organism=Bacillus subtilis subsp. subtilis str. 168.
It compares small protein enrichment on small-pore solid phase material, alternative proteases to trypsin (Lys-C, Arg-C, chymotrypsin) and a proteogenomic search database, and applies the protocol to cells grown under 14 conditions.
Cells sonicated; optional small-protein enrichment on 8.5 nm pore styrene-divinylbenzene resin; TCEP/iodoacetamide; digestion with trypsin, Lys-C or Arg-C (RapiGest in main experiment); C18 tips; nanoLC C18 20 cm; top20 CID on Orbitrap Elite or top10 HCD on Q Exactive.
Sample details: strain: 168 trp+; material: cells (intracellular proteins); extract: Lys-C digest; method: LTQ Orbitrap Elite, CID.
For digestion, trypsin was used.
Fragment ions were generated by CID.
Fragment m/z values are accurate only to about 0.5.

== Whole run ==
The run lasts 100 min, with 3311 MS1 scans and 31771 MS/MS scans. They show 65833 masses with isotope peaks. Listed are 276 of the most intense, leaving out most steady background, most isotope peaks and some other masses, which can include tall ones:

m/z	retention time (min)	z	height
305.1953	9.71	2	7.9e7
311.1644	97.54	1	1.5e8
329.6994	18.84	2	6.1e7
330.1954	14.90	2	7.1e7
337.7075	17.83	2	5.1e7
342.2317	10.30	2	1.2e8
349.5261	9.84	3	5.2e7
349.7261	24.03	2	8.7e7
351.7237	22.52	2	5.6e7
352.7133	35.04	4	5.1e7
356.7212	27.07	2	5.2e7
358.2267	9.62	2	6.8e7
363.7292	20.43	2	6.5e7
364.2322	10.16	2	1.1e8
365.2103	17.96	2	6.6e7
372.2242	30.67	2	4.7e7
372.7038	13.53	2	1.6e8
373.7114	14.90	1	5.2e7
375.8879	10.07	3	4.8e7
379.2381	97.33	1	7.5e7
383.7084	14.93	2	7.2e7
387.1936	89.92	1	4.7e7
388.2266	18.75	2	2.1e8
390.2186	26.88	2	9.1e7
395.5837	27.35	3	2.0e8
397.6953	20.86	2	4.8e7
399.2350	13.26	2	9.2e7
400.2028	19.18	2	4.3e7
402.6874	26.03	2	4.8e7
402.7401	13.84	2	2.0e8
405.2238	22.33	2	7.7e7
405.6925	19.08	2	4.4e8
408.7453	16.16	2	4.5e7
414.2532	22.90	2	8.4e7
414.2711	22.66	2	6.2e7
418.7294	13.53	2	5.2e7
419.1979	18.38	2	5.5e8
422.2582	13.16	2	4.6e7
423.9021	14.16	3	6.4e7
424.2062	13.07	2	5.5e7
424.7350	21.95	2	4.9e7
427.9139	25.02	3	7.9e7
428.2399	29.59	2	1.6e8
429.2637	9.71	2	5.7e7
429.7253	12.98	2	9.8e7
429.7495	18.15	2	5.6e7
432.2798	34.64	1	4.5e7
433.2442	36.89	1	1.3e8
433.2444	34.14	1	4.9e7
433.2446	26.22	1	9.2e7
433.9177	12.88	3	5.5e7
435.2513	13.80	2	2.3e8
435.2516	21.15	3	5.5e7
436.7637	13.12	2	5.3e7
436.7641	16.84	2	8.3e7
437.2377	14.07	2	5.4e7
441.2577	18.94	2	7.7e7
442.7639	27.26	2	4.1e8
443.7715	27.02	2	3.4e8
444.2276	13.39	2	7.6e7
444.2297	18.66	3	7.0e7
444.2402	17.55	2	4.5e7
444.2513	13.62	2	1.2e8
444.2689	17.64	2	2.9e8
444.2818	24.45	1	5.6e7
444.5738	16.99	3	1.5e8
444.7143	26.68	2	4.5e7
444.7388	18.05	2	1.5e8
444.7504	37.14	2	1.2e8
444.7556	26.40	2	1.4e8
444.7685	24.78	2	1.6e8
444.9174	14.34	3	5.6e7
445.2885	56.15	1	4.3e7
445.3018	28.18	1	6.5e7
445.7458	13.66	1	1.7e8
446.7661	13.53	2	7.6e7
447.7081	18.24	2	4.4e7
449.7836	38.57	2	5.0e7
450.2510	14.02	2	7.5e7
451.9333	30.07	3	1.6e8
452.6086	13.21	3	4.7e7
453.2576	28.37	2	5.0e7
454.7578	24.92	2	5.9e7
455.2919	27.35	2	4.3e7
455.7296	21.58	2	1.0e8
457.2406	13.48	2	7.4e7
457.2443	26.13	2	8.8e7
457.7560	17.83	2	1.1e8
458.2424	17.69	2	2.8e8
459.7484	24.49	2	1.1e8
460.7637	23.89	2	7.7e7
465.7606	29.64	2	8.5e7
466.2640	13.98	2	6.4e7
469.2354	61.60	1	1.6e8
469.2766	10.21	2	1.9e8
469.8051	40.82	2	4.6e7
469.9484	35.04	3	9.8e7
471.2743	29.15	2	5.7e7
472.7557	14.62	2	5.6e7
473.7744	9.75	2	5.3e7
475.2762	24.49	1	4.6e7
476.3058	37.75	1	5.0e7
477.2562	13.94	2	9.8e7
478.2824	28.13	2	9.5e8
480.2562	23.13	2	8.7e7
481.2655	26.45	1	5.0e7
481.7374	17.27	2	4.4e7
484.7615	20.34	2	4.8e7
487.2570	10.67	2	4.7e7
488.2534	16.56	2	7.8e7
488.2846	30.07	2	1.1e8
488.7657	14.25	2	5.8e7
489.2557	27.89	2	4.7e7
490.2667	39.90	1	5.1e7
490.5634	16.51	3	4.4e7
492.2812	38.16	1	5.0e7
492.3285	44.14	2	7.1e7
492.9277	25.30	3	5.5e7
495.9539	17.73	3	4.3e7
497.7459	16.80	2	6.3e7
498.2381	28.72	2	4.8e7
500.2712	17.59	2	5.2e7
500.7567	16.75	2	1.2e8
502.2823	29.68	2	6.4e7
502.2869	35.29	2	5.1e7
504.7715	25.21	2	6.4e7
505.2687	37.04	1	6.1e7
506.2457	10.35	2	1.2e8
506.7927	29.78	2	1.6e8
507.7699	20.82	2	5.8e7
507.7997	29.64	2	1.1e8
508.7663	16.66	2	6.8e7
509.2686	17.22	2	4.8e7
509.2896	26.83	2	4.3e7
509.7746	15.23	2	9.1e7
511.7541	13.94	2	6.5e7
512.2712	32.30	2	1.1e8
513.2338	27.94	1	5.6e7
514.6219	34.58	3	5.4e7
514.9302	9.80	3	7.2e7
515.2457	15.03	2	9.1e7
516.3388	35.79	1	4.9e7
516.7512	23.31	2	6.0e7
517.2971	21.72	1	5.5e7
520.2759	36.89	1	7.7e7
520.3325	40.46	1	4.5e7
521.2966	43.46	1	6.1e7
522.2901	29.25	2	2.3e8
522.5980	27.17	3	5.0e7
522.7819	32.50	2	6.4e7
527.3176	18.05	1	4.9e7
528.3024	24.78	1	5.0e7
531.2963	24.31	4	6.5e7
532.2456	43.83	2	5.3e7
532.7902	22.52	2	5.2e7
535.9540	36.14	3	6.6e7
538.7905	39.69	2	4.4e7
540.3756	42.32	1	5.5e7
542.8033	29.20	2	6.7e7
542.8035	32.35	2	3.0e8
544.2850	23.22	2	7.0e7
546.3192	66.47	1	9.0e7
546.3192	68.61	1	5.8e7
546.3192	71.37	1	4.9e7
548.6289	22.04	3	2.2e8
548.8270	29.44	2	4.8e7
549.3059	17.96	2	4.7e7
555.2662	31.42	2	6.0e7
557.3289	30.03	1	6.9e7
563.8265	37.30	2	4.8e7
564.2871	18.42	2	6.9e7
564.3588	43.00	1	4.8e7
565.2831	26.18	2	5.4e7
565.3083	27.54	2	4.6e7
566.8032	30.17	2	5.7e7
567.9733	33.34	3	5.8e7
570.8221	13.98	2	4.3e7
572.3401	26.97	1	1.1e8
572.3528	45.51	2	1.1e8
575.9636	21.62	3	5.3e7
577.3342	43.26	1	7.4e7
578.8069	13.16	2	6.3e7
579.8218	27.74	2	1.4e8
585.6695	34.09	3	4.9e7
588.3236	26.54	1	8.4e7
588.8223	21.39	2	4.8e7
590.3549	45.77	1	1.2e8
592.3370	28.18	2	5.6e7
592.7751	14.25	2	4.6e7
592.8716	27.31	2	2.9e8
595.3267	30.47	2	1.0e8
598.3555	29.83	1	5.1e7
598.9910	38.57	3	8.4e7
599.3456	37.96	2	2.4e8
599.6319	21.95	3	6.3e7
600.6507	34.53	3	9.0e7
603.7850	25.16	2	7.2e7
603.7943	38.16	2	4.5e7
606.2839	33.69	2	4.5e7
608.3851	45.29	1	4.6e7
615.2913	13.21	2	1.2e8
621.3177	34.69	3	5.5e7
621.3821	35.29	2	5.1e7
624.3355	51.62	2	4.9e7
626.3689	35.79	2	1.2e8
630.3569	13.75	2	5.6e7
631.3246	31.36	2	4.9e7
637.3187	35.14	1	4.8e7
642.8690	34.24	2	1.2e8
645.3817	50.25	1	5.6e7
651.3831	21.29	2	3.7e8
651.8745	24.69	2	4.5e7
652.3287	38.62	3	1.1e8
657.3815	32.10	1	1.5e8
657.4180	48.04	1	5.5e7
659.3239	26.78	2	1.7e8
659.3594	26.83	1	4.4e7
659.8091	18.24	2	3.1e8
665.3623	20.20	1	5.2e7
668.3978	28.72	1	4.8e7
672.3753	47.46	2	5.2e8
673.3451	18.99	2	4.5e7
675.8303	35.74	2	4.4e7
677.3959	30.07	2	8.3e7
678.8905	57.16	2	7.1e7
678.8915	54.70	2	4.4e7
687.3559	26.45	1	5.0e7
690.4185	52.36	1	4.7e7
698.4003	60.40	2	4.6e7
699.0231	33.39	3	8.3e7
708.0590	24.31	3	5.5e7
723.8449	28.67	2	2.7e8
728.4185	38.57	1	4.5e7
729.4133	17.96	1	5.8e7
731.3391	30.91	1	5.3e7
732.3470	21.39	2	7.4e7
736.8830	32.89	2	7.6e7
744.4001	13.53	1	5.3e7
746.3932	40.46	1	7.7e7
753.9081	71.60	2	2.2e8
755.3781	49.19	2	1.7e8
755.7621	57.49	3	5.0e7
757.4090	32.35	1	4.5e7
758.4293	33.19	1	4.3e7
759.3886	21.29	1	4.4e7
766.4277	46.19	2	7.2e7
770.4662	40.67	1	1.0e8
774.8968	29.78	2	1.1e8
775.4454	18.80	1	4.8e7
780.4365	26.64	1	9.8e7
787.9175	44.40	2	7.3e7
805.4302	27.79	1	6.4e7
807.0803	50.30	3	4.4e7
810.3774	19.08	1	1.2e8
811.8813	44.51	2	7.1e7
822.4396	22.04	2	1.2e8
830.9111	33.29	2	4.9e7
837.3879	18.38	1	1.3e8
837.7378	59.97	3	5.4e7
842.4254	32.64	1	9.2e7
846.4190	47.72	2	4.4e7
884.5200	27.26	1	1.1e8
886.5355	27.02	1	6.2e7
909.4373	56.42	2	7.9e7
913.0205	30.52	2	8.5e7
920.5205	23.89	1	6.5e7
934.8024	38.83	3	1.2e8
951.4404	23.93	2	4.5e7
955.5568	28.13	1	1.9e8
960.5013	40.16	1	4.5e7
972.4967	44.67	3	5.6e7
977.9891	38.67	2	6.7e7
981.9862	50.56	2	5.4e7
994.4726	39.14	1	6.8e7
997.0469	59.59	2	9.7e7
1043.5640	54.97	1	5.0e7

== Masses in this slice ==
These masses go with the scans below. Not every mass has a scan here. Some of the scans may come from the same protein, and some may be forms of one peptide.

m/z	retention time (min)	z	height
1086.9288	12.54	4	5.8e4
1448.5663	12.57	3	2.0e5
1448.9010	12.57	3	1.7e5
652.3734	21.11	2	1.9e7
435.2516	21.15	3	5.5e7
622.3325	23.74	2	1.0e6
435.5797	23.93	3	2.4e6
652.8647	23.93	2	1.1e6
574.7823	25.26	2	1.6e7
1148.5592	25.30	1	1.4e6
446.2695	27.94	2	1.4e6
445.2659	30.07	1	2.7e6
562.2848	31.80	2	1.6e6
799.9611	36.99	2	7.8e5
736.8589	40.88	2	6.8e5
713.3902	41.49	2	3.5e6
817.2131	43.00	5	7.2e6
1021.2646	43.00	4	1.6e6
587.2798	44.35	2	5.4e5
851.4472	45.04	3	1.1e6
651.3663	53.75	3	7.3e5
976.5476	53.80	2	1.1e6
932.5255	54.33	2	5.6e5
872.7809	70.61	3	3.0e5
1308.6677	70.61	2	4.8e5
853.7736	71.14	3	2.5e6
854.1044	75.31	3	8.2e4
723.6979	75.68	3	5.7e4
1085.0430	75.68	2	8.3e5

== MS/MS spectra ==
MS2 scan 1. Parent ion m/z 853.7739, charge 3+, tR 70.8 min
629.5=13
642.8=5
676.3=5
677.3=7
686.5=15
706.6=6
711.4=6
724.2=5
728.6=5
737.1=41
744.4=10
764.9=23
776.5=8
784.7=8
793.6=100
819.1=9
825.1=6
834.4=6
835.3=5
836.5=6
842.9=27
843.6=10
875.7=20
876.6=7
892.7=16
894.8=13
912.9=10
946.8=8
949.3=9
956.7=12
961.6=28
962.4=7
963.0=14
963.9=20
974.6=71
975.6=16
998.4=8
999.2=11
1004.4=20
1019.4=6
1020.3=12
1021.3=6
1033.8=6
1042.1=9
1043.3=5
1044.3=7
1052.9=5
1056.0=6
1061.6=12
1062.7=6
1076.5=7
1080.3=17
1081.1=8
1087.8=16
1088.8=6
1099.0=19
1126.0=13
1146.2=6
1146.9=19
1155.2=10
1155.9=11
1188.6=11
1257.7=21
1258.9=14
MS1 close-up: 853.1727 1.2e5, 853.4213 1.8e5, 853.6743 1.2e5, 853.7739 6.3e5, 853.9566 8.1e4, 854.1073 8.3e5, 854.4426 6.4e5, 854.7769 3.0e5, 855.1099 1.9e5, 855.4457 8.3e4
Putative IDs:
* YSPDSIIVVLTNPVDAMTYAVYK, 99%
Protein: Malate dehydrogenase (mdh, P49814)
Peaks accounted for: y14++ at 793.6, b9+ at 974.6, y13++ at 737.1, y15++ or b16++ at 842.9, y11+ at 1257.7, y7+ or b8+ at 875.7, y16++ at 892.7, b10+ at 1087.8, b9+ 13C at 975.6, y12++ at 686.5, y11+ 13C at 1258.9, y11++ at 629.5, b21++ at 1126.0, b9-H2O+ at 956.7, y9+ at 1061.6, b11+ at 1188.6, y21++ at 1155.2, y6+ at 744.4, y17++ at 949.3, b7+ at 776.5, b10+ 13C at 1088.8, y9+ 13C at 1062.7

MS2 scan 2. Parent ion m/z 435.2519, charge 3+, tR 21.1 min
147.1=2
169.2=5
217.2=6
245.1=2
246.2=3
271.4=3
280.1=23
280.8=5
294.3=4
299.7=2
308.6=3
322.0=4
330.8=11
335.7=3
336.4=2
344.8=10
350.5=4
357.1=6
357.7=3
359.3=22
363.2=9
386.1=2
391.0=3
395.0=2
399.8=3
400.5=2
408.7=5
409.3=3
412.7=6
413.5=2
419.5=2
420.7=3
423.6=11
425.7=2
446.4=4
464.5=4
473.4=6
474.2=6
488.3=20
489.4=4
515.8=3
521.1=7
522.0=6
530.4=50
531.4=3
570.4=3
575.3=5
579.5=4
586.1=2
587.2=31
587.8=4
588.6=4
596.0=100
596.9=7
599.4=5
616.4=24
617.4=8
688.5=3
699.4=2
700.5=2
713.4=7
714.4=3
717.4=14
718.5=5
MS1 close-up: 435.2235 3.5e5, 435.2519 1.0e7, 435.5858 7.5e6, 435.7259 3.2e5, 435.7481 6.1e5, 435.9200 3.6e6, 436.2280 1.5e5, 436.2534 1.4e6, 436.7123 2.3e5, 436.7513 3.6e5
Putative IDs:
* IMRSVTQEIVK, 99%
Protein: Malate dehydrogenase (mdh, P49814)
Peaks accounted for: y10++ at 596.0, y9++ at 530.4, b5+ at 587.2, y5+ at 616.4, y3+ at 359.3, y4+ at 488.3, y6+ at 717.4, b6++ at 344.8, y5+ 13C at 617.4, a2+ at 217.2, y6+ 13C at 718.5, y4+ 13C at 489.4, y2+ at 246.2, y5++ at 308.6, b2+ at 245.1, y1+ at 147.1

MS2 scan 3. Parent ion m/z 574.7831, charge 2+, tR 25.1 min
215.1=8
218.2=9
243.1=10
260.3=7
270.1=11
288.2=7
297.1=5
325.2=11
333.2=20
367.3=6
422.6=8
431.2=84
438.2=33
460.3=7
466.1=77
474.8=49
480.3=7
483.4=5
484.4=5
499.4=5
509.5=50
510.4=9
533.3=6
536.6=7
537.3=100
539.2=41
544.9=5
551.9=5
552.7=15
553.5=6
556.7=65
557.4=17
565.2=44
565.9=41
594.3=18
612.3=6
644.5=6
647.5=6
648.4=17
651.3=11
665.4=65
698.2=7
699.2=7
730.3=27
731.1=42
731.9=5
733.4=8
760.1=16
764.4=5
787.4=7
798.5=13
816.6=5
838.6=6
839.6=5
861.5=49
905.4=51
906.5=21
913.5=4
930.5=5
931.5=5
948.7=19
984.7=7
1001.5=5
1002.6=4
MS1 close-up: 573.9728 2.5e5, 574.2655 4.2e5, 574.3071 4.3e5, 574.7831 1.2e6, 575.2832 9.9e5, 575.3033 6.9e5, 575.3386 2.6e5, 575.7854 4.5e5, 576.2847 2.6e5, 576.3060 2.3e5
Putative IDs:
* EASPVQGFDAK, 99%
Protein: Malate dehydrogenase (mdh, P49814)
Peaks accounted for: y5+ at 537.3, y8++ at 431.2, y6+ at 665.4, y8+ at 861.5, y9++ at 474.8, y3+ at 333.2, y9+ at 948.7, b6-H2O+ at 594.3, y6-NH3+ at 648.4, b3-H2O+ at 270.1, b7-H2O+ at 651.3, y2+ at 218.2, y4+ at 480.3, b3+ at 288.2, b6+ at 612.3, b4-H2O+ at 367.3, b8+ at 816.6, y7+ at 764.4, b5+ at 484.4, y10-H2O+ at 1001.5, y9-H2O+ at 930.5, b9-H2O+ at 913.5

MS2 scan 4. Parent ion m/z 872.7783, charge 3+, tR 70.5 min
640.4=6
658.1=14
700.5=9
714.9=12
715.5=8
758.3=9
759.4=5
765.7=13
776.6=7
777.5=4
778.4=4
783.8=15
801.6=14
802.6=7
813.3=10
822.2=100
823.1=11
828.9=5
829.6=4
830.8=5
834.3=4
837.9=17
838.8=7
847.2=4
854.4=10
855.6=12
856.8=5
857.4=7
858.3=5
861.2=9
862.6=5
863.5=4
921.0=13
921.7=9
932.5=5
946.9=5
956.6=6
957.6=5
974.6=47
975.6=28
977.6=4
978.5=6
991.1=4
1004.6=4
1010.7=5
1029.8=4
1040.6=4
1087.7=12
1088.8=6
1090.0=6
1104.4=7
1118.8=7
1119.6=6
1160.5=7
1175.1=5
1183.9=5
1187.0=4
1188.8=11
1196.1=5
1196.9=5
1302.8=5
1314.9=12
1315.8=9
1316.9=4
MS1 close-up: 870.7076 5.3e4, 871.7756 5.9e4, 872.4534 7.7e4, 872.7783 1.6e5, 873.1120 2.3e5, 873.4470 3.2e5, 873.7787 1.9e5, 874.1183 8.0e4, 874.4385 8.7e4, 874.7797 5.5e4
Putative IDs: no reliable match

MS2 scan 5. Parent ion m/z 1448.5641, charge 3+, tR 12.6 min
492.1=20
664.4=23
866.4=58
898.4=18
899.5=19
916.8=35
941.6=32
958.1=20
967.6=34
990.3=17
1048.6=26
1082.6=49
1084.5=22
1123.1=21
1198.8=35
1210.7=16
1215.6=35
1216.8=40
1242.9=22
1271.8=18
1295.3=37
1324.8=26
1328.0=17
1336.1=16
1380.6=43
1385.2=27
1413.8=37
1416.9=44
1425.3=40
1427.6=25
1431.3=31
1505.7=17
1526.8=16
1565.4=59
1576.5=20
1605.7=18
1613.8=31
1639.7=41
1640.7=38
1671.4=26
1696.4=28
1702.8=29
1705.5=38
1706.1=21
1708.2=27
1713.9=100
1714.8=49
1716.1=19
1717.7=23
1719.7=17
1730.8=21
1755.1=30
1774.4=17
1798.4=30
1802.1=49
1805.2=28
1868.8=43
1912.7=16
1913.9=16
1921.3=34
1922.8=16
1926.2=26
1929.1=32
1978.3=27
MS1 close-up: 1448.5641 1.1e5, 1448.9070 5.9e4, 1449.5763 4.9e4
Putative IDs:
* KQDNTNTNPSDNNNQDQSNDNDNDNSNNQDTSDGDSNSGK isolated at M+2, 20%
* KQDNTNTNPSDNNNQDQSNDNDNDNSN(+0.98)NQDTSDGDSNSGK isolated at M+1, 15%
* KQDNTNTNPSDNNNQDQSNDNDNDN(+0.98)SNNQDTSDGDSNSGK isolated at M+1, 10%
* KQDNTNTNPSDNNNQDQSNDN(+0.98)DNDNSNNQDTSDGDSNSGK isolated at M+1, 5%
Either deamidation, or the instrument picked a heavier isotope.
Protein: Penicillin-binding protein 1A/1B (ponA, P39793), if the peptide is right
Peaks accounted for (top candidate): y32++ at 1713.9, y9+ at 866.4, y11+ at 1082.6, y18+ at 1868.8, y16+ at 1639.7, y16+ 13C at 1640.7, b11+ at 1215.6, y10+ at 967.6, y36++ or b17+ at 1929.1, y13+ at 1324.8, y7+ at 664.4, b20++ at 1123.1, y5+ at 492.1, b8-NH3+ at 899.5, y24++ at 1271.8, b8-H2O+ at 898.4, y12+ at 1210.7

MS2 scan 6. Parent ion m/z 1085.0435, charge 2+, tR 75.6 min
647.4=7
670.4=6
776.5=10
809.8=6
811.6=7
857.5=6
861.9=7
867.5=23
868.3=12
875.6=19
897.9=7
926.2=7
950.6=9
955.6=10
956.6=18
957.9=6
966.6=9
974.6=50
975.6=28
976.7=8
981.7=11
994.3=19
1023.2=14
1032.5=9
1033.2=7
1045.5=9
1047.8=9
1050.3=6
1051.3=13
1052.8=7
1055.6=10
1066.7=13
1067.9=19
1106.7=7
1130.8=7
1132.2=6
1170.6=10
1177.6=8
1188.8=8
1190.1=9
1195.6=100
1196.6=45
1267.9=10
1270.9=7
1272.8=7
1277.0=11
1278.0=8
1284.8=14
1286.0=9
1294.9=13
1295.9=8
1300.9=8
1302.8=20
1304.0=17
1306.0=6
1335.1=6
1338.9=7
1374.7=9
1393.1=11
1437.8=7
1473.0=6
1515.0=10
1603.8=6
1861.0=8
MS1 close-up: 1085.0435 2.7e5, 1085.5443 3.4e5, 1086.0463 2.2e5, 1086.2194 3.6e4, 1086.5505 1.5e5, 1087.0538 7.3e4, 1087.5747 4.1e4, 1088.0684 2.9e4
Against scan 1, this peptide measures about 390.23 Da lighter. Shared peaks include that scan's b7+, b9+ and b11+. Moved by the same mass: that scan's y11+ to 867.5 (y8+ here).
Putative IDs:
* YSPDSIIVVLTNPVDAMTYA, 90%
Protein: Malate dehydrogenase (mdh, P49814)
Peaks accounted for: y11+ at 1195.6, b9+ at 974.6, y11+ 13C at 1196.6, b9+ 13C at 975.6, y8+ at 867.5, b12+ at 1302.8, b8+ at 875.6, b9-H2O+ at 956.6, b12-H2O+ at 1284.8, y12+ at 1294.9, y8+ 13C at 868.3, y9+ at 981.7, b11-H2O+ at 1170.6, b7+ at 776.5, b11+ at 1188.8, y12+ 13C at 1295.9, y11-H2O+ at 1177.6, b8-H2O+ at 857.5

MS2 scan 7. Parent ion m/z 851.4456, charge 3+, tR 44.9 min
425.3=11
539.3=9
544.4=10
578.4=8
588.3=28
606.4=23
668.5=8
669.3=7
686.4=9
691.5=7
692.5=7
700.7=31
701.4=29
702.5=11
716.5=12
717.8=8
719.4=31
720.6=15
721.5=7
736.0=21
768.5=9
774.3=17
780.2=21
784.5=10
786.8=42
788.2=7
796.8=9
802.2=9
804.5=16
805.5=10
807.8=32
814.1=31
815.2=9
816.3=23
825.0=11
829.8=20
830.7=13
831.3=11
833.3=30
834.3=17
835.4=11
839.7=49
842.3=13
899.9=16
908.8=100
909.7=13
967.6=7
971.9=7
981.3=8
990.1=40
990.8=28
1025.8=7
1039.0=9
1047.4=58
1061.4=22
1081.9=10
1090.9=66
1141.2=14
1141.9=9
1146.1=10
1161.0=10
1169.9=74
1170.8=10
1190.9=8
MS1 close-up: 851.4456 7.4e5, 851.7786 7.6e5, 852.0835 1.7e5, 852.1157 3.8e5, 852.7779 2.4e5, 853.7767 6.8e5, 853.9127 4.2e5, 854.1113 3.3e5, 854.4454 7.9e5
Putative IDs:
* ITGTSNYEDTAGSDIVVITAGIARK, 99%
Protein: Malate dehydrogenase (mdh, P49814)
Peaks accounted for: y18++ at 908.8, y23++ at 1169.9, y21++ at 1090.9, y20++ at 1047.4, y16++ at 786.8, y19++ at 990.1, y14++ at 700.7, y24+++ at 814.1, b7-H2O+ at 719.4, y15++ at 736.0, y23+++ at 780.2, b7-H2O+ 13C at 720.6, y22++ at 1141.2, y7+ at 716.5, y5+ at 544.4, b9+ at 981.3, y14-H2O++ at 691.5

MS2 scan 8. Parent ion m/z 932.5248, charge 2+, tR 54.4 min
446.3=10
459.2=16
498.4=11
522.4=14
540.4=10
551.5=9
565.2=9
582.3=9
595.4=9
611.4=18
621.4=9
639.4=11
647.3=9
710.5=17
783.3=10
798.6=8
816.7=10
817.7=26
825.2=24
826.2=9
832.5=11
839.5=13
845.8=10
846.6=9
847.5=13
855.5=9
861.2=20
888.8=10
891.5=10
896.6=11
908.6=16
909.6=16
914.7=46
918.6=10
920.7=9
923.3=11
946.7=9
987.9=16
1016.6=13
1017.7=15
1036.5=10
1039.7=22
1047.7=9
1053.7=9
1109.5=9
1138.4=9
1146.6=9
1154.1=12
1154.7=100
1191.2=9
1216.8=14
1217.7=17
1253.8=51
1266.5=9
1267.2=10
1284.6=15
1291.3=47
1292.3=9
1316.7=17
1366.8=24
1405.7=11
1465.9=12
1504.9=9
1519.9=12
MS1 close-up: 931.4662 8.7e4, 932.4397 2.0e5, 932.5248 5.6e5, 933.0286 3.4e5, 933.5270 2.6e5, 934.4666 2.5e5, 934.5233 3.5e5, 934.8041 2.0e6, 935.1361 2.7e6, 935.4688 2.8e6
Putative IDs:
* LADVVLVDIPQLENPTK, 99%
Protein: Malate dehydrogenase (mdh, P49814)
Peaks accounted for: y10+ at 1154.7, y11+ at 1253.8, y12+ at 1366.8, y9+ at 1039.7, b6+ at 611.4, b7+ at 710.5, y4+ at 459.2, y8-H2O+ at 908.6, b10-H2O+ at 1017.7, y13+ at 1465.9, b14+ at 1519.9, b13+ at 1405.7, b5+ at 498.4, y14++ at 783.3

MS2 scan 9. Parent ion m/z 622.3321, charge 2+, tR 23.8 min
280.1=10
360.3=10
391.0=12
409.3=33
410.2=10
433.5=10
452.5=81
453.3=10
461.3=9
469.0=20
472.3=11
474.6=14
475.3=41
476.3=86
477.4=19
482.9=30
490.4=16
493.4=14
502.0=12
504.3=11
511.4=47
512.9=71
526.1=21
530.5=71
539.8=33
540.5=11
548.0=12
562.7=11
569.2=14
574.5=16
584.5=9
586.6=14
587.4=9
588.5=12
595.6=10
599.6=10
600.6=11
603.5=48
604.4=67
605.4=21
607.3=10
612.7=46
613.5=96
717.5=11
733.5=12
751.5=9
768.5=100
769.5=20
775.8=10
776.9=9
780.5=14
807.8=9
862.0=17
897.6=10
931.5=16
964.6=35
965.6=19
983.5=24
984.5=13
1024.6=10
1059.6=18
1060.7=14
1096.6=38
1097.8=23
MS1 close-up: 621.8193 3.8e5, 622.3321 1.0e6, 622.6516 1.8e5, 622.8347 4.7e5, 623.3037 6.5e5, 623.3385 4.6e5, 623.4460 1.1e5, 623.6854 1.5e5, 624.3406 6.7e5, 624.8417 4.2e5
Putative IDs:
* AIGAGRNQPVGGF, 99%
Protein: Penicillin-binding protein 1A/1B (ponA, P39793)
Peaks accounted for: b8+ at 768.5, p-H2O++ at 613.5, y5+ at 476.3, y11++ at 530.5, y6+ at 604.4, b11++ at 511.4, b10+ at 964.6, b12++ at 539.8, b10++ at 482.9, y6+ 13C at 605.4, b8+ 13C at 769.5, b10+ 13C at 965.6, y5+ 13C at 477.4, y11+ at 1059.6, y9+ at 931.5, y11+ 13C at 1060.7, y10++ at 502.0, y3+ at 280.1, b8-NH3+ at 751.5

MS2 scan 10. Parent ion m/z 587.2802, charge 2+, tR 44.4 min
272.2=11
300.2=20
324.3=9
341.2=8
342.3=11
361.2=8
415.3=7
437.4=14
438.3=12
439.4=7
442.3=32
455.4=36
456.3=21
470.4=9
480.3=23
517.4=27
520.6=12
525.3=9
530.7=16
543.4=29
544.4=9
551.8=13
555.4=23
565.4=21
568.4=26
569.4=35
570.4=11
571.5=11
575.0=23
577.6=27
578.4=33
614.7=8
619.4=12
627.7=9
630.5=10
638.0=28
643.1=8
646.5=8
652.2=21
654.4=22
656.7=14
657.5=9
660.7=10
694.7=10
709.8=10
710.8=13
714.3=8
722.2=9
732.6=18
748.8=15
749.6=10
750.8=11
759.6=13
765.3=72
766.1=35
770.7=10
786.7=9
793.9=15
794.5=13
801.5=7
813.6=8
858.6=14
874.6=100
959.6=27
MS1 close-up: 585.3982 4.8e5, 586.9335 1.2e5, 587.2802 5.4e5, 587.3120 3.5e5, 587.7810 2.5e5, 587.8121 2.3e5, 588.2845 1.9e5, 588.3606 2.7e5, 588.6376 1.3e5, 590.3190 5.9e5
Putative IDs:
* DVTGFVLGGHGD, 99%
Protein: Malate dehydrogenase (mdh, P49814)
Peaks accounted for: p-H2O++ at 578.4, y5+ at 442.3, y10+ at 959.6, y10++ at 480.3, y6+ at 555.4, y7+ at 654.4, b7+ at 732.6, y9+ at 858.6, b6+ at 619.4, b7-H2O+ at 714.3, y8+ at 801.5

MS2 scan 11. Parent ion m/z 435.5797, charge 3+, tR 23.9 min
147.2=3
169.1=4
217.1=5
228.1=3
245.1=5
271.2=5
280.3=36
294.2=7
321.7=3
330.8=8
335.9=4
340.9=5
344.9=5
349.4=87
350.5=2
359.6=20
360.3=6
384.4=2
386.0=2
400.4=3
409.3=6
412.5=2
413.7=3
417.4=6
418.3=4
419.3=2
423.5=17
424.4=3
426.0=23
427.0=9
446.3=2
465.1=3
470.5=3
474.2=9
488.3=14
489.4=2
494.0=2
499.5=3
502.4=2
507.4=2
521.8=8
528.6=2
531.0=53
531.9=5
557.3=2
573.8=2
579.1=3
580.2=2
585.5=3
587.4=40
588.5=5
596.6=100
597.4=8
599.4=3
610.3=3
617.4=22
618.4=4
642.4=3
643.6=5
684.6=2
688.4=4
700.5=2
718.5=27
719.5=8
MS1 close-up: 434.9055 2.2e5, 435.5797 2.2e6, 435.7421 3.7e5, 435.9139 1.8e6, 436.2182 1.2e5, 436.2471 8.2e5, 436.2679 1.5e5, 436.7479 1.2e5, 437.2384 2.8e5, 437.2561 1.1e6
Putative IDs:
* IMRSVTQ(+0.98)EIVK, 95%
Protein: Malate dehydrogenase (mdh, P49814)
Peaks accounted for: y10++ at 596.6, y9++ at 531.0, b5+ at 587.4, y6+ at 718.5, y5+ at 617.4, y6++ at 359.6, y4+ or b4+ at 488.3, b8++ at 474.2, y6+ 13C at 719.5, b5+ 13C at 588.5, y5+ 13C at 618.4, b6+ at 688.4, y1+ at 147.2

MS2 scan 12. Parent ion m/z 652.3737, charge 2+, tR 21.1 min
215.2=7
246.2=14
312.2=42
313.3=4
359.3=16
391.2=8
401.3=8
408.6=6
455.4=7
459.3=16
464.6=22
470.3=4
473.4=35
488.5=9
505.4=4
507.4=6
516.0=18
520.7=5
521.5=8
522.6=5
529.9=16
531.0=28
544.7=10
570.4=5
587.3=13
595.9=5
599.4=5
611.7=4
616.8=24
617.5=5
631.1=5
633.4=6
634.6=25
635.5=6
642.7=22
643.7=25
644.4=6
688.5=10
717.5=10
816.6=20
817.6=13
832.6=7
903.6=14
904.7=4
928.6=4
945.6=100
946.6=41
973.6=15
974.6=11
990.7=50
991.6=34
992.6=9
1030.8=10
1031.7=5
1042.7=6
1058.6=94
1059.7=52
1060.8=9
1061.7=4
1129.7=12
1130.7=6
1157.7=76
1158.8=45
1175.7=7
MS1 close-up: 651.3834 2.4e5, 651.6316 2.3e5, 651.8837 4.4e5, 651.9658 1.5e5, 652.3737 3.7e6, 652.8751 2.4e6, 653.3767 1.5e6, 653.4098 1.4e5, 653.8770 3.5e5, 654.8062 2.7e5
Same neutral mass as scan 2, at another charge and at about the same time. Shared peaks include scan 2's b5+, y2+, y6+ and y10++.
Putative IDs:
* IMRSVTQEIVK, 99%
Protein: Malate dehydrogenase (mdh, P49814)
Peaks accounted for: b8+ at 945.6, b9+ at 1058.6, b10+ at 1157.7, y9+ at 1059.7, b10+ 13C at 1158.8, b8+ 13C at 946.6, b8++ at 473.4, p-H2O++ at 643.7, y7+ at 816.6, y3+ or y6++ at 359.3, b9++ at 529.9, y8+ at 903.6, y2+ at 246.2, y7+ 13C at 817.6, b5+ at 587.3, a10+ at 1129.7, b6+ at 688.5, y6+ at 717.5, y9+ 13C at 1060.8, y4+ or b4+ at 488.5, b3+ at 401.3, y9-NH3+ at 1042.7, b5-NH3+ at 570.4, y5-NH3+ at 599.4, y10++ at 595.9, b8-NH3+ at 928.6, y8+ 13C at 904.7

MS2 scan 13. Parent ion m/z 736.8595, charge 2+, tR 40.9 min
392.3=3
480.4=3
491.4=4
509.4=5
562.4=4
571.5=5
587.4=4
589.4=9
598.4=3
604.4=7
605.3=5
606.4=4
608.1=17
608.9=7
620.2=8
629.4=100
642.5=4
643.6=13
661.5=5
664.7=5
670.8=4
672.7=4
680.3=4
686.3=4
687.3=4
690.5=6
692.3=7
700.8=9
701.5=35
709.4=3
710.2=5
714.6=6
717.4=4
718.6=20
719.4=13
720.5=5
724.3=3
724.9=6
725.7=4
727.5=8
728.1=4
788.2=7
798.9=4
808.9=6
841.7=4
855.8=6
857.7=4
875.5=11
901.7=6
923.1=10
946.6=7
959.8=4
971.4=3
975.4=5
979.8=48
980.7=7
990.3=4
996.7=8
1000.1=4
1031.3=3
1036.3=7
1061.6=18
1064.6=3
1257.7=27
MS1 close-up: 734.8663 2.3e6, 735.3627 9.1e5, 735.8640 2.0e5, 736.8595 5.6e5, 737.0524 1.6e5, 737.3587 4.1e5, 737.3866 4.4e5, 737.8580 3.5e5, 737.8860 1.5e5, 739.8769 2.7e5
Relative to scan 1, the neutral mass is about 1086.60 Da lighter. Shared peaks include scan 1's y9+, y11+ and y11++.
Putative IDs:
* TNPVDAMTYAVYK, 99%
Protein: Malate dehydrogenase (mdh, P49814)
Peaks accounted for: y11++ at 629.4, y11+ at 1257.7, y9+ at 1061.6, y5+ at 643.6, y7+ at 875.5, y6-NH3+ at 727.5, y8+ at 946.6, b6+ at 598.4, y4+ at 480.4, y3-NH3+ at 392.3, b10+ at 1064.6

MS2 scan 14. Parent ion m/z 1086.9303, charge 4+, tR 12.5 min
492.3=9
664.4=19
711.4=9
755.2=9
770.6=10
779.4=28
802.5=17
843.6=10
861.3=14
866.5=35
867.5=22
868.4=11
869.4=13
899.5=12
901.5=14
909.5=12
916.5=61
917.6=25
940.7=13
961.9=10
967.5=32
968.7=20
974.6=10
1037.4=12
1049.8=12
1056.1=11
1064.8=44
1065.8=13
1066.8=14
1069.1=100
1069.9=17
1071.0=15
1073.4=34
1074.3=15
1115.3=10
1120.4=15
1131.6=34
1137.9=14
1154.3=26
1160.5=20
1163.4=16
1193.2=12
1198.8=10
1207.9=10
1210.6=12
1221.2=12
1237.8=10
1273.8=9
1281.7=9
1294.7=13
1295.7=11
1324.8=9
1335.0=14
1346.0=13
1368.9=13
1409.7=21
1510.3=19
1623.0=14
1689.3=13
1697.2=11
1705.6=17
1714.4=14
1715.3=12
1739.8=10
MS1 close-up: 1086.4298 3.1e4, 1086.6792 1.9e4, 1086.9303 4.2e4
Putative IDs:
* KQDNTNTNPSDNNNQDQSNDNDNDNSNNQDTSDGDSNSGK isolated at M+3, 25%
* KQDNTNTNPSDNNNQDQSNDN(+0.98)DNDNSNNQDTSDGDSNSGK isolated at M+2, 10%
* KQDNTNTNPSDNNNQDQSNDNDNDN(+0.98)SNNQDTSDGDSNSGK isolated at M+2, 10%
* KQDNTNTNPSDNNNQDQSNDNDN(+0.98)DNSNNQDTSDGDSNSGK isolated at M+2, 5%
Either deamidation, or the instrument picked a heavier isotope.
Protein: Penicillin-binding protein 1A/1B (ponA, P39793), if the peptide is right
Peaks accounted for (top candidate): b8+ at 916.5, y9+ at 866.5, y10+ at 967.5, y8+ at 779.4, b8+ 13C at 917.6, y9+ 13C at 867.5, y10+ 13C at 968.7, y7+ at 664.4, b7+ at 802.5, b23++ at 1294.7, y12+ at 1210.6, b8-NH3+ at 899.5, y20++ at 1049.8, b22++ at 1237.8, b15++ at 843.6, y23++ at 1207.9, y5+ at 492.3

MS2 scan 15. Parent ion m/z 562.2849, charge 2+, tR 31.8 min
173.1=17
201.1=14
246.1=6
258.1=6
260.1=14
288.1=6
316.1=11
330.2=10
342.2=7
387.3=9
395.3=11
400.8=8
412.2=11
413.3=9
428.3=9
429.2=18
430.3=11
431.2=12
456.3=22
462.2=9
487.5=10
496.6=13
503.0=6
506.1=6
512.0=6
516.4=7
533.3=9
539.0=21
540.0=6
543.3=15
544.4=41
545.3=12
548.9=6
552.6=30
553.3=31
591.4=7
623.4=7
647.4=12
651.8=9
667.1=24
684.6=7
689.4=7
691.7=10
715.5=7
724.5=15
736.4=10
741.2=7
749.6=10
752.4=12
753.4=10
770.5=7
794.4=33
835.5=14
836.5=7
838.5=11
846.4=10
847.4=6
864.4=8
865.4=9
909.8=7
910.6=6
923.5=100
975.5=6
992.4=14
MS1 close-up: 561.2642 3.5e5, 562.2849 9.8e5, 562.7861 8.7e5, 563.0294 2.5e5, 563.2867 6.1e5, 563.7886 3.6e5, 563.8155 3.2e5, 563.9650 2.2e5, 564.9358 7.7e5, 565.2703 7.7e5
Putative IDs:
* SIEFNDGTKL, 99%
Protein: Penicillin-binding protein 1A/1B (ponA, P39793)
Peaks accounted for: y8+ at 923.5, y7+ at 794.4, p-H2O++ at 553.3, a2+ at 173.1, y2+ at 260.1, b2+ at 201.1, b9+ at 992.4, y6+ at 647.4, b3+ at 330.2, b8-H2O+ at 846.4, y5+ at 533.3, y8++ at 462.2, b8+ at 864.4, b5+ at 591.4, y5-NH3+ at 516.4, b6-NH3+ at 689.4, b9-NH3+ at 975.5

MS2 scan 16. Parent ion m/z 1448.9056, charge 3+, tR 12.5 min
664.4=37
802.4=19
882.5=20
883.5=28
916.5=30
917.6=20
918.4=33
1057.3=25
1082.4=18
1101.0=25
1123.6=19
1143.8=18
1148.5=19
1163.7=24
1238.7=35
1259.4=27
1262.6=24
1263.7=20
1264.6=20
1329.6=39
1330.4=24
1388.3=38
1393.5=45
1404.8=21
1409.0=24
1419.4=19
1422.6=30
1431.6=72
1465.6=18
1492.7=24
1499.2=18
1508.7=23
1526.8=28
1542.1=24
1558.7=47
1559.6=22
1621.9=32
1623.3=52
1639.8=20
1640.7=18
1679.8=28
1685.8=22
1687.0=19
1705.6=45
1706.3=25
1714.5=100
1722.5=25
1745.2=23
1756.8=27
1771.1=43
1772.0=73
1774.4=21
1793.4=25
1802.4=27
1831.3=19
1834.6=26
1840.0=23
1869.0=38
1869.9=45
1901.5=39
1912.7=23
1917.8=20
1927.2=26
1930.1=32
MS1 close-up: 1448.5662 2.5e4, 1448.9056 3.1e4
Putative IDs:
* KQDNTNTNPSDNNNQDQSNDNDNDNSNN(+0.98)QDTSDGDSNSGK isolated at M+2, 35%
* KQDNTNTNPSDNNNQDQSNDNDNDNSN(+0.98)NQDTSDGDSNSGK isolated at M+2, 25%
* KQDNTNTNPSDNNNQDQSNDNDNDNSNNQ(+0.98)DTSDGDSNSGK isolated at M+2, 5%
* KQDNTNTNPSDNNNQDQSNDNDNDNSNNQDTSDGDSNSGK isolated at M+3, 5%
Either deamidation, or the instrument picked a heavier isotope.
Protein: Penicillin-binding protein 1A/1B (ponA, P39793), if the peptide is right
Peaks accounted for (top candidate): y32++ at 1714.5, y26++ at 1393.5, y33++ at 1771.1, y25++ or b12+ at 1329.6, b34++ at 1869.0, y7+ at 664.4, y14-NH3+ at 1422.6, b8+ at 916.5, y15+ at 1526.8, b30-H2O++ at 1679.8, y15-H2O+ at 1508.7, b15+ at 1685.8, b8+ 13C at 917.6, b7+ at 802.4, b33-H2O++ at 1831.3, y11+ at 1082.4

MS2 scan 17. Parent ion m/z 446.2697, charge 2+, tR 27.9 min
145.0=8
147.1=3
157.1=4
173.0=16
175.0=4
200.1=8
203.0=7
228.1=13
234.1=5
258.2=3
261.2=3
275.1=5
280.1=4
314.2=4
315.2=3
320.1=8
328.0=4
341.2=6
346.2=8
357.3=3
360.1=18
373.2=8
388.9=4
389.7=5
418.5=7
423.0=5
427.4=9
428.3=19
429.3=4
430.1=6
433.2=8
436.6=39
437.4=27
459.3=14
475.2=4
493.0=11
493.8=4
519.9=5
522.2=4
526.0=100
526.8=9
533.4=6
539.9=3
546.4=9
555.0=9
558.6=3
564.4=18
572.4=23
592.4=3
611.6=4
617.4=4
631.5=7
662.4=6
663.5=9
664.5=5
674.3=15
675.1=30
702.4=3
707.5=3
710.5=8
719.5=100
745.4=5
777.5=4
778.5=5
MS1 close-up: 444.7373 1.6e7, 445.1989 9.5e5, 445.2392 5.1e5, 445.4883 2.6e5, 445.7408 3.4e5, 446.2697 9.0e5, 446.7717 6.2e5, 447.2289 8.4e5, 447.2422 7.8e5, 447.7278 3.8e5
Putative IDs:
* TAFLIAQK, 99%
Protein: Malate dehydrogenase (mdh, P49814)
Peaks accounted for: y6+ at 719.5, y5+ at 572.4, b2+ at 173.0, y4+ at 459.3, b5+ at 546.4, b4+ at 433.2, b3+ at 320.1, a2+ at 145.0, y3+ at 346.2, y2+ at 275.1, b7+ at 745.4, b6+ at 617.4, y2-NH3+ at 258.2, y1+ at 147.1, y6-NH3+ at 702.4

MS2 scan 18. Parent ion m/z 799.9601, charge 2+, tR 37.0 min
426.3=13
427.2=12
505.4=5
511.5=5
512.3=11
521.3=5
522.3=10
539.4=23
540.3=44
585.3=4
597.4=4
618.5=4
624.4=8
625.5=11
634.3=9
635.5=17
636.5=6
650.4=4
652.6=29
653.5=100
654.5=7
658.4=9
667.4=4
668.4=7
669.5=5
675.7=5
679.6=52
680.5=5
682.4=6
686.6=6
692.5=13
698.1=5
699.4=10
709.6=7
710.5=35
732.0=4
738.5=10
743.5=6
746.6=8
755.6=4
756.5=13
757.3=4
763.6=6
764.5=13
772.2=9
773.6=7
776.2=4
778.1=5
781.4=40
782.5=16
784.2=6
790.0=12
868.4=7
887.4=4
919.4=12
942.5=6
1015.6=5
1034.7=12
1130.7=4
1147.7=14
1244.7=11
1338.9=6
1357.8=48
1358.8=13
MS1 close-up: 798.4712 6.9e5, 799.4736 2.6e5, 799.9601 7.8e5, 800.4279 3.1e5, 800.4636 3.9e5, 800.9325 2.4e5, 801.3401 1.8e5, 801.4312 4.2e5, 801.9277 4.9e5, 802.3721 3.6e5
Putative IDs:
* IKPILDYGPVIENK, 99%
Protein: Penicillin-binding protein 1A/1B (ponA, P39793)
Peaks accounted for: y12++ at 679.6, y12+ at 1357.8, a6+ at 652.6, y10+ at 1147.7, y7+ at 756.5, y12+ 13C at 1358.8, y9+ at 1034.7, y8+ at 919.4, y6+ at 699.4, y7-H2O+ at 738.5, b12+ at 1338.9, y13++ at 743.5, y6-NH3+ at 682.4, y7+ 13C at 757.3, y5-NH3+ at 585.3

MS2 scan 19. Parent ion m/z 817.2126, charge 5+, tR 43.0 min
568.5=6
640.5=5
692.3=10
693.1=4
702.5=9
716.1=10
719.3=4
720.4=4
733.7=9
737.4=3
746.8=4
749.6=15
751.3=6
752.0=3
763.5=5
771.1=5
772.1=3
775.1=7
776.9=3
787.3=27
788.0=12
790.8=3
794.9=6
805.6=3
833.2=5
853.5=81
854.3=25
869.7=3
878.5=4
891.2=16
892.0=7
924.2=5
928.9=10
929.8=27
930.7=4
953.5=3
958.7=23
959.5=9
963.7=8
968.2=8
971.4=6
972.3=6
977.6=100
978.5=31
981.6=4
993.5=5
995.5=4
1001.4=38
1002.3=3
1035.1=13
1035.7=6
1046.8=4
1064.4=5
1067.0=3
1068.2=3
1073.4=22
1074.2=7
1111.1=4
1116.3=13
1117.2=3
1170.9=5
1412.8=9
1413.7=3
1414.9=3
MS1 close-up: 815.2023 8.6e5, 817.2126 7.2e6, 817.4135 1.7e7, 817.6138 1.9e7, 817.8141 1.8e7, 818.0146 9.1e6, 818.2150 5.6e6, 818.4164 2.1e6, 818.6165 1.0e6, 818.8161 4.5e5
Putative IDs:
* ITGTSNYEDTAGSDIVVITAGIARKPGMSRDDLVSTNEK, 90%
Protein: Malate dehydrogenase (mdh, P49814)
Peaks accounted for: y28+++ at 977.6, y24+++ at 853.5, y22+++ at 787.3, y20++ at 1073.4, y21+++ at 749.6, y32+++ or b23-H2O++ at 1116.3, y20+++ at 716.1, y19+++ at 692.3, b14+ at 1412.8, b7-H2O+ at 719.3, b9+ at 981.6, b14+ 13C at 1413.7, b7+ at 737.4

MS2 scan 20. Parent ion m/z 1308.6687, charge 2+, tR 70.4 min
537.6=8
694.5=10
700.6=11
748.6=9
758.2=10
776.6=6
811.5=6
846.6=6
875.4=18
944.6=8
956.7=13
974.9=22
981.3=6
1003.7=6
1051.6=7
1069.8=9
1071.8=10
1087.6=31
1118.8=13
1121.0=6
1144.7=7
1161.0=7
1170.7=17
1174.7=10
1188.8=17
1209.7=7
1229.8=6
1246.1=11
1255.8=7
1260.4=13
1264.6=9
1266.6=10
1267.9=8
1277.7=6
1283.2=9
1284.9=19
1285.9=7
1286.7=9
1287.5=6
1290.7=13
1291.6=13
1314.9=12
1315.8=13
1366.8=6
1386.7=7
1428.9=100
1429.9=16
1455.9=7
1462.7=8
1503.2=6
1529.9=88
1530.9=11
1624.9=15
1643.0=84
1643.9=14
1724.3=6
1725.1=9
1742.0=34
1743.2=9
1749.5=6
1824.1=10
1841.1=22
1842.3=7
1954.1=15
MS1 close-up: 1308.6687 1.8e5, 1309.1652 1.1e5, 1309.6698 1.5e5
Putative IDs: not identified

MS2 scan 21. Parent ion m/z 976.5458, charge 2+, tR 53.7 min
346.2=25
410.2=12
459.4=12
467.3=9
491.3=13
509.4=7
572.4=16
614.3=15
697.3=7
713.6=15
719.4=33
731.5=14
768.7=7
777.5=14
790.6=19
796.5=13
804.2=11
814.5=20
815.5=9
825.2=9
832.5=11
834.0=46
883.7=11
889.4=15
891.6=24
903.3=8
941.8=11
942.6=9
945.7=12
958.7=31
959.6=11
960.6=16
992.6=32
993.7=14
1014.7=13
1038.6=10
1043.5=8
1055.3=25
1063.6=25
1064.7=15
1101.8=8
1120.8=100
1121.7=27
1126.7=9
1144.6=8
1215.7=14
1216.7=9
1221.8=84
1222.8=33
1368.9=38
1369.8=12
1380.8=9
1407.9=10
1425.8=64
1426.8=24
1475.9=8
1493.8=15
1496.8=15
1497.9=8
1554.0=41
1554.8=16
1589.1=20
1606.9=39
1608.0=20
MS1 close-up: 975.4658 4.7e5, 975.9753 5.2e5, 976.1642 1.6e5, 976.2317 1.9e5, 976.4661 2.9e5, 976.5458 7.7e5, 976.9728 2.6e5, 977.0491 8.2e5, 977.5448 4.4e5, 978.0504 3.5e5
Relative to scan 17, the neutral mass is about 1060.55 Da heavier. Shared peaks include that scan's y3+, y4+, y5+ and y6+. Moved by the same mass: that scan's b3+ to 1380.8 (b15+ here), b4+ to 1493.8 (b16+ here), b5+ to 1606.9 (b17+ here).
Putative IDs:
* VSVIGAGFTGATTAFLIAQK, 99%
Protein: Malate dehydrogenase (mdh, P49814)
Peaks accounted for: y11+ at 1120.8, y12+ at 1221.8, y14+ at 1425.8, y17++ at 834.0, y16+ at 1554.0, b17+ at 1606.9, y13+ at 1368.9, y6+ at 719.4, y12+ 13C at 1222.8, y9+ at 992.6, y11+ 13C at 1121.7, y3+ at 346.2, y10+ at 1063.6, y14+ 13C at 1426.8, y8+ at 891.6, b9-H2O+ at 814.5, b17+ 13C at 1608.0, y7+ at 790.6, y5+ at 572.4, b11+ at 960.6, y16+ 13C at 1554.8, y15+ at 1496.8, y10+ 13C at 1064.7, b10+ at 889.4, y14++ at 713.6, b16+ at 1493.8, b14-H2O+ at 1215.7, y9+ 13C at 993.7, y16++ at 777.5, b8+ at 731.5, y4+ at 459.4, y13+ 13C at 1369.8, b9+ at 832.5, y18++ at 883.7, b15+ at 1380.8, b9-H2O+ 13C at 815.5, b14-H2O+ 13C at 1216.7, b16-H2O+ at 1475.9, b12-H2O+ at 1043.5, y15+ 13C at 1497.9, b13-H2O+ at 1144.6, y16-H2O++ at 768.7, b6-H2O+ at 509.4

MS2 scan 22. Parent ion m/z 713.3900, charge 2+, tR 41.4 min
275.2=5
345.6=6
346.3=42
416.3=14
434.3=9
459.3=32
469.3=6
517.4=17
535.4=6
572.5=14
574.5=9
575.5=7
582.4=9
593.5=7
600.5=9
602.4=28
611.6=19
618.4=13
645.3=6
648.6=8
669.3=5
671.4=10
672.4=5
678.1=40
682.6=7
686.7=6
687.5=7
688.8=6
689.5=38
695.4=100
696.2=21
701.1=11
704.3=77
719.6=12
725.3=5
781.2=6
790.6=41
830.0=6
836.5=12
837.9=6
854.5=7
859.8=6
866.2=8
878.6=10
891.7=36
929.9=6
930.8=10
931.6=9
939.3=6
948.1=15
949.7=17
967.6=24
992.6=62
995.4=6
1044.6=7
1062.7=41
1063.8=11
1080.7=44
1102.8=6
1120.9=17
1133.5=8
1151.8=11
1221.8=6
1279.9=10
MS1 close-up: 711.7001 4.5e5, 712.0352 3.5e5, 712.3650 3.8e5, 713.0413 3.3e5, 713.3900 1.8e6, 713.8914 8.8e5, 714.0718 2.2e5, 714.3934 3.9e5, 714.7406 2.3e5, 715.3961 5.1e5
Compared with scan 21, the neutral mass is about 526.31 Da lighter. Recurring here: scan 21's y4+, y5+, y6+, y7+, y8+, y9+, y11+ and y12+. Shifted by that mass: that scan's b11+ to 434.3 (b5+ here), b15+ to 854.5 (b9+ here), b16+ to 967.6 (b10+ here), b17+ to 1080.7 (b11+ here).
Putative IDs:
* GFTGATTAFLIAQK, 99%
Protein: Malate dehydrogenase (mdh, P49814)
Peaks accounted for: p-H2O++ at 704.3, y9+ at 992.6, b11+ at 1080.7, y3+ at 346.3, y7+ at 790.6, b11-H2O+ at 1062.7, b8-H2O+ at 689.5, y8+ at 891.7, y4+ at 459.3, b10+ at 967.6, y12++ at 611.6, b10-H2O+ at 949.7, y11+ at 1120.9, b6-H2O+ at 517.4, b5-H2O+ at 416.3, y5+ at 572.5, b7-H2O+ at 618.4, y6+ at 719.6, b9-H2O+ at 836.5, b12+ at 1151.8, b13+ at 1279.9, b5+ at 434.3, b9+ at 854.5, y11-H2O+ at 1102.8, b6+ at 535.4, y12+ at 1221.8, y2+ at 275.2

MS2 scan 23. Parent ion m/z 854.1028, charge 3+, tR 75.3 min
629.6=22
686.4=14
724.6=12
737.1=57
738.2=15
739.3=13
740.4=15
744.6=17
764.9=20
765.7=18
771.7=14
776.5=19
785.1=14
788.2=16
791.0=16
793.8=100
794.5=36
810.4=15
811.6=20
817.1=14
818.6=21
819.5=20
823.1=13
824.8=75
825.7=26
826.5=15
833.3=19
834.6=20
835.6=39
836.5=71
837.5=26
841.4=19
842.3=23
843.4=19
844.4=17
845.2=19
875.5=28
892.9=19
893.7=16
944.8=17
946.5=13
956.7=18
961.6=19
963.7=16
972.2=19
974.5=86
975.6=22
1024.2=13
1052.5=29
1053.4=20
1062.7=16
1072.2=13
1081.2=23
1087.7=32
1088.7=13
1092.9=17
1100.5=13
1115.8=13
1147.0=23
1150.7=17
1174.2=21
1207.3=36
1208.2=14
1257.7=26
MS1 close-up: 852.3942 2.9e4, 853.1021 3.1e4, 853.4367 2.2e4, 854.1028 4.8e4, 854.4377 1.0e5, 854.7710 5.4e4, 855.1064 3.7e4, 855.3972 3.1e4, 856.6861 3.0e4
Relative to scan 1, this peptide measures about 0.99 Da heavier. Recurring here: that scan's b7+, b9+, b10+, y11+, y11++, y14++ and y16++.
Putative IDs:
* YSPDSIIVVLTN(+0.98)PVDAMTYAVYK, 65%
Protein: Malate dehydrogenase (mdh, P49814), if the peptide is right
Peaks accounted for: y14++ at 793.8, b9+ at 974.5, b10+ at 1087.7, y7+ or b8+ at 875.5, y11+ at 1257.7, y11++ at 629.6, b9+ 13C at 975.6, b7+ at 776.5, y16++ at 892.9, y8+ at 946.5, b10+ 13C at 1088.7

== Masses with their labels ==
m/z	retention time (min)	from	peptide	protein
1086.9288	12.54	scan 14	KQDNTNTNPSDNNNQDQSNDNDNDNSNNQDTSDGDSNSGK isolated at M+3 (only a guess)	ponA, if the peptide is right
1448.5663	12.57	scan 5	KQDNTNTNPSDNNNQDQSNDNDNDNSNNQDTSDGDSNSGK isolated at M+2 (only a guess)	ponA, if the peptide is right
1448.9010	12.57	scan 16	KQDNTNTNPSDNNNQDQSNDNDNDNSNN(+0.98)QDTSDGDSNSGK isolated at M+2 (only a guess)	ponA, if the peptide is right
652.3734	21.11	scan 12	IMRSVTQEIVK	mdh
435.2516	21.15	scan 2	IMRSVTQEIVK	mdh
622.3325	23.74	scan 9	AIGAGRNQPVGGF	ponA
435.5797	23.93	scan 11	IMRSVTQ(+0.98)EIVK	mdh
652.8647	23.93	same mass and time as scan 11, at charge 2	IMRSVTQ(+0.98)EIVK	mdh
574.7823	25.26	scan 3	EASPVQGFDAK	mdh
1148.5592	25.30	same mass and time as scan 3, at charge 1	EASPVQGFDAK	mdh
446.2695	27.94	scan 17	TAFLIAQK	mdh
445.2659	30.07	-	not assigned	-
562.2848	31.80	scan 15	SIEFNDGTKL	ponA
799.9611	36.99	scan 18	IKPILDYGPVIENK	ponA
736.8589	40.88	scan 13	TNPVDAMTYAVYK	mdh
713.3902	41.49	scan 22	GFTGATTAFLIAQK	mdh
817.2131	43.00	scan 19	ITGTSNYEDTAGSDIVVITAGIARKPGMSRDDLVSTNEK	mdh
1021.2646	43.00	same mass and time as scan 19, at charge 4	ITGTSNYEDTAGSDIVVITAGIARKPGMSRDDLVSTNEK	mdh
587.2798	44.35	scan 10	DVTGFVLGGHGD	mdh
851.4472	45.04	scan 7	ITGTSNYEDTAGSDIVVITAGIARK	mdh
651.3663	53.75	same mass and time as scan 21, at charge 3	VSVIGAGFTGATTAFLIAQK	mdh
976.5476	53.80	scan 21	VSVIGAGFTGATTAFLIAQK	mdh
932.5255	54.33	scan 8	LADVVLVDIPQLENPTK	mdh
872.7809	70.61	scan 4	not assigned	-
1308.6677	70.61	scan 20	not assigned	-
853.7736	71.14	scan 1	YSPDSIIVVLTNPVDAMTYAVYK	mdh
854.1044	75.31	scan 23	YSPDSIIVVLTN(+0.98)PVDAMTYAVYK (uncertain)	mdh, if the peptide is right
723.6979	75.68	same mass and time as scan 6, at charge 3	YSPDSIIVVLTNPVDAMTYA	mdh
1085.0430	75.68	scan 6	YSPDSIIVVLTNPVDAMTYA	mdh

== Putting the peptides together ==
- Scans 1, 2, 3, 6, 7, 8, 10, 11, 12, 13, 17, 19, 21 and 22: 12 peptides of Malate dehydrogenase (mdh, P49814). These scans cover residues 8-27, 29-45, 53-136 and 171-182 of its 312 residues. Scan 23 may belong here too.
- Scans 9, 15 and 18: 3 peptides of Penicillin-binding protein 1A/1B (ponA, P39793). These scans cover residues 366-378, 392-405 and 520-529 of its 914 residues. Scans 5, 14 and 16 may belong here too.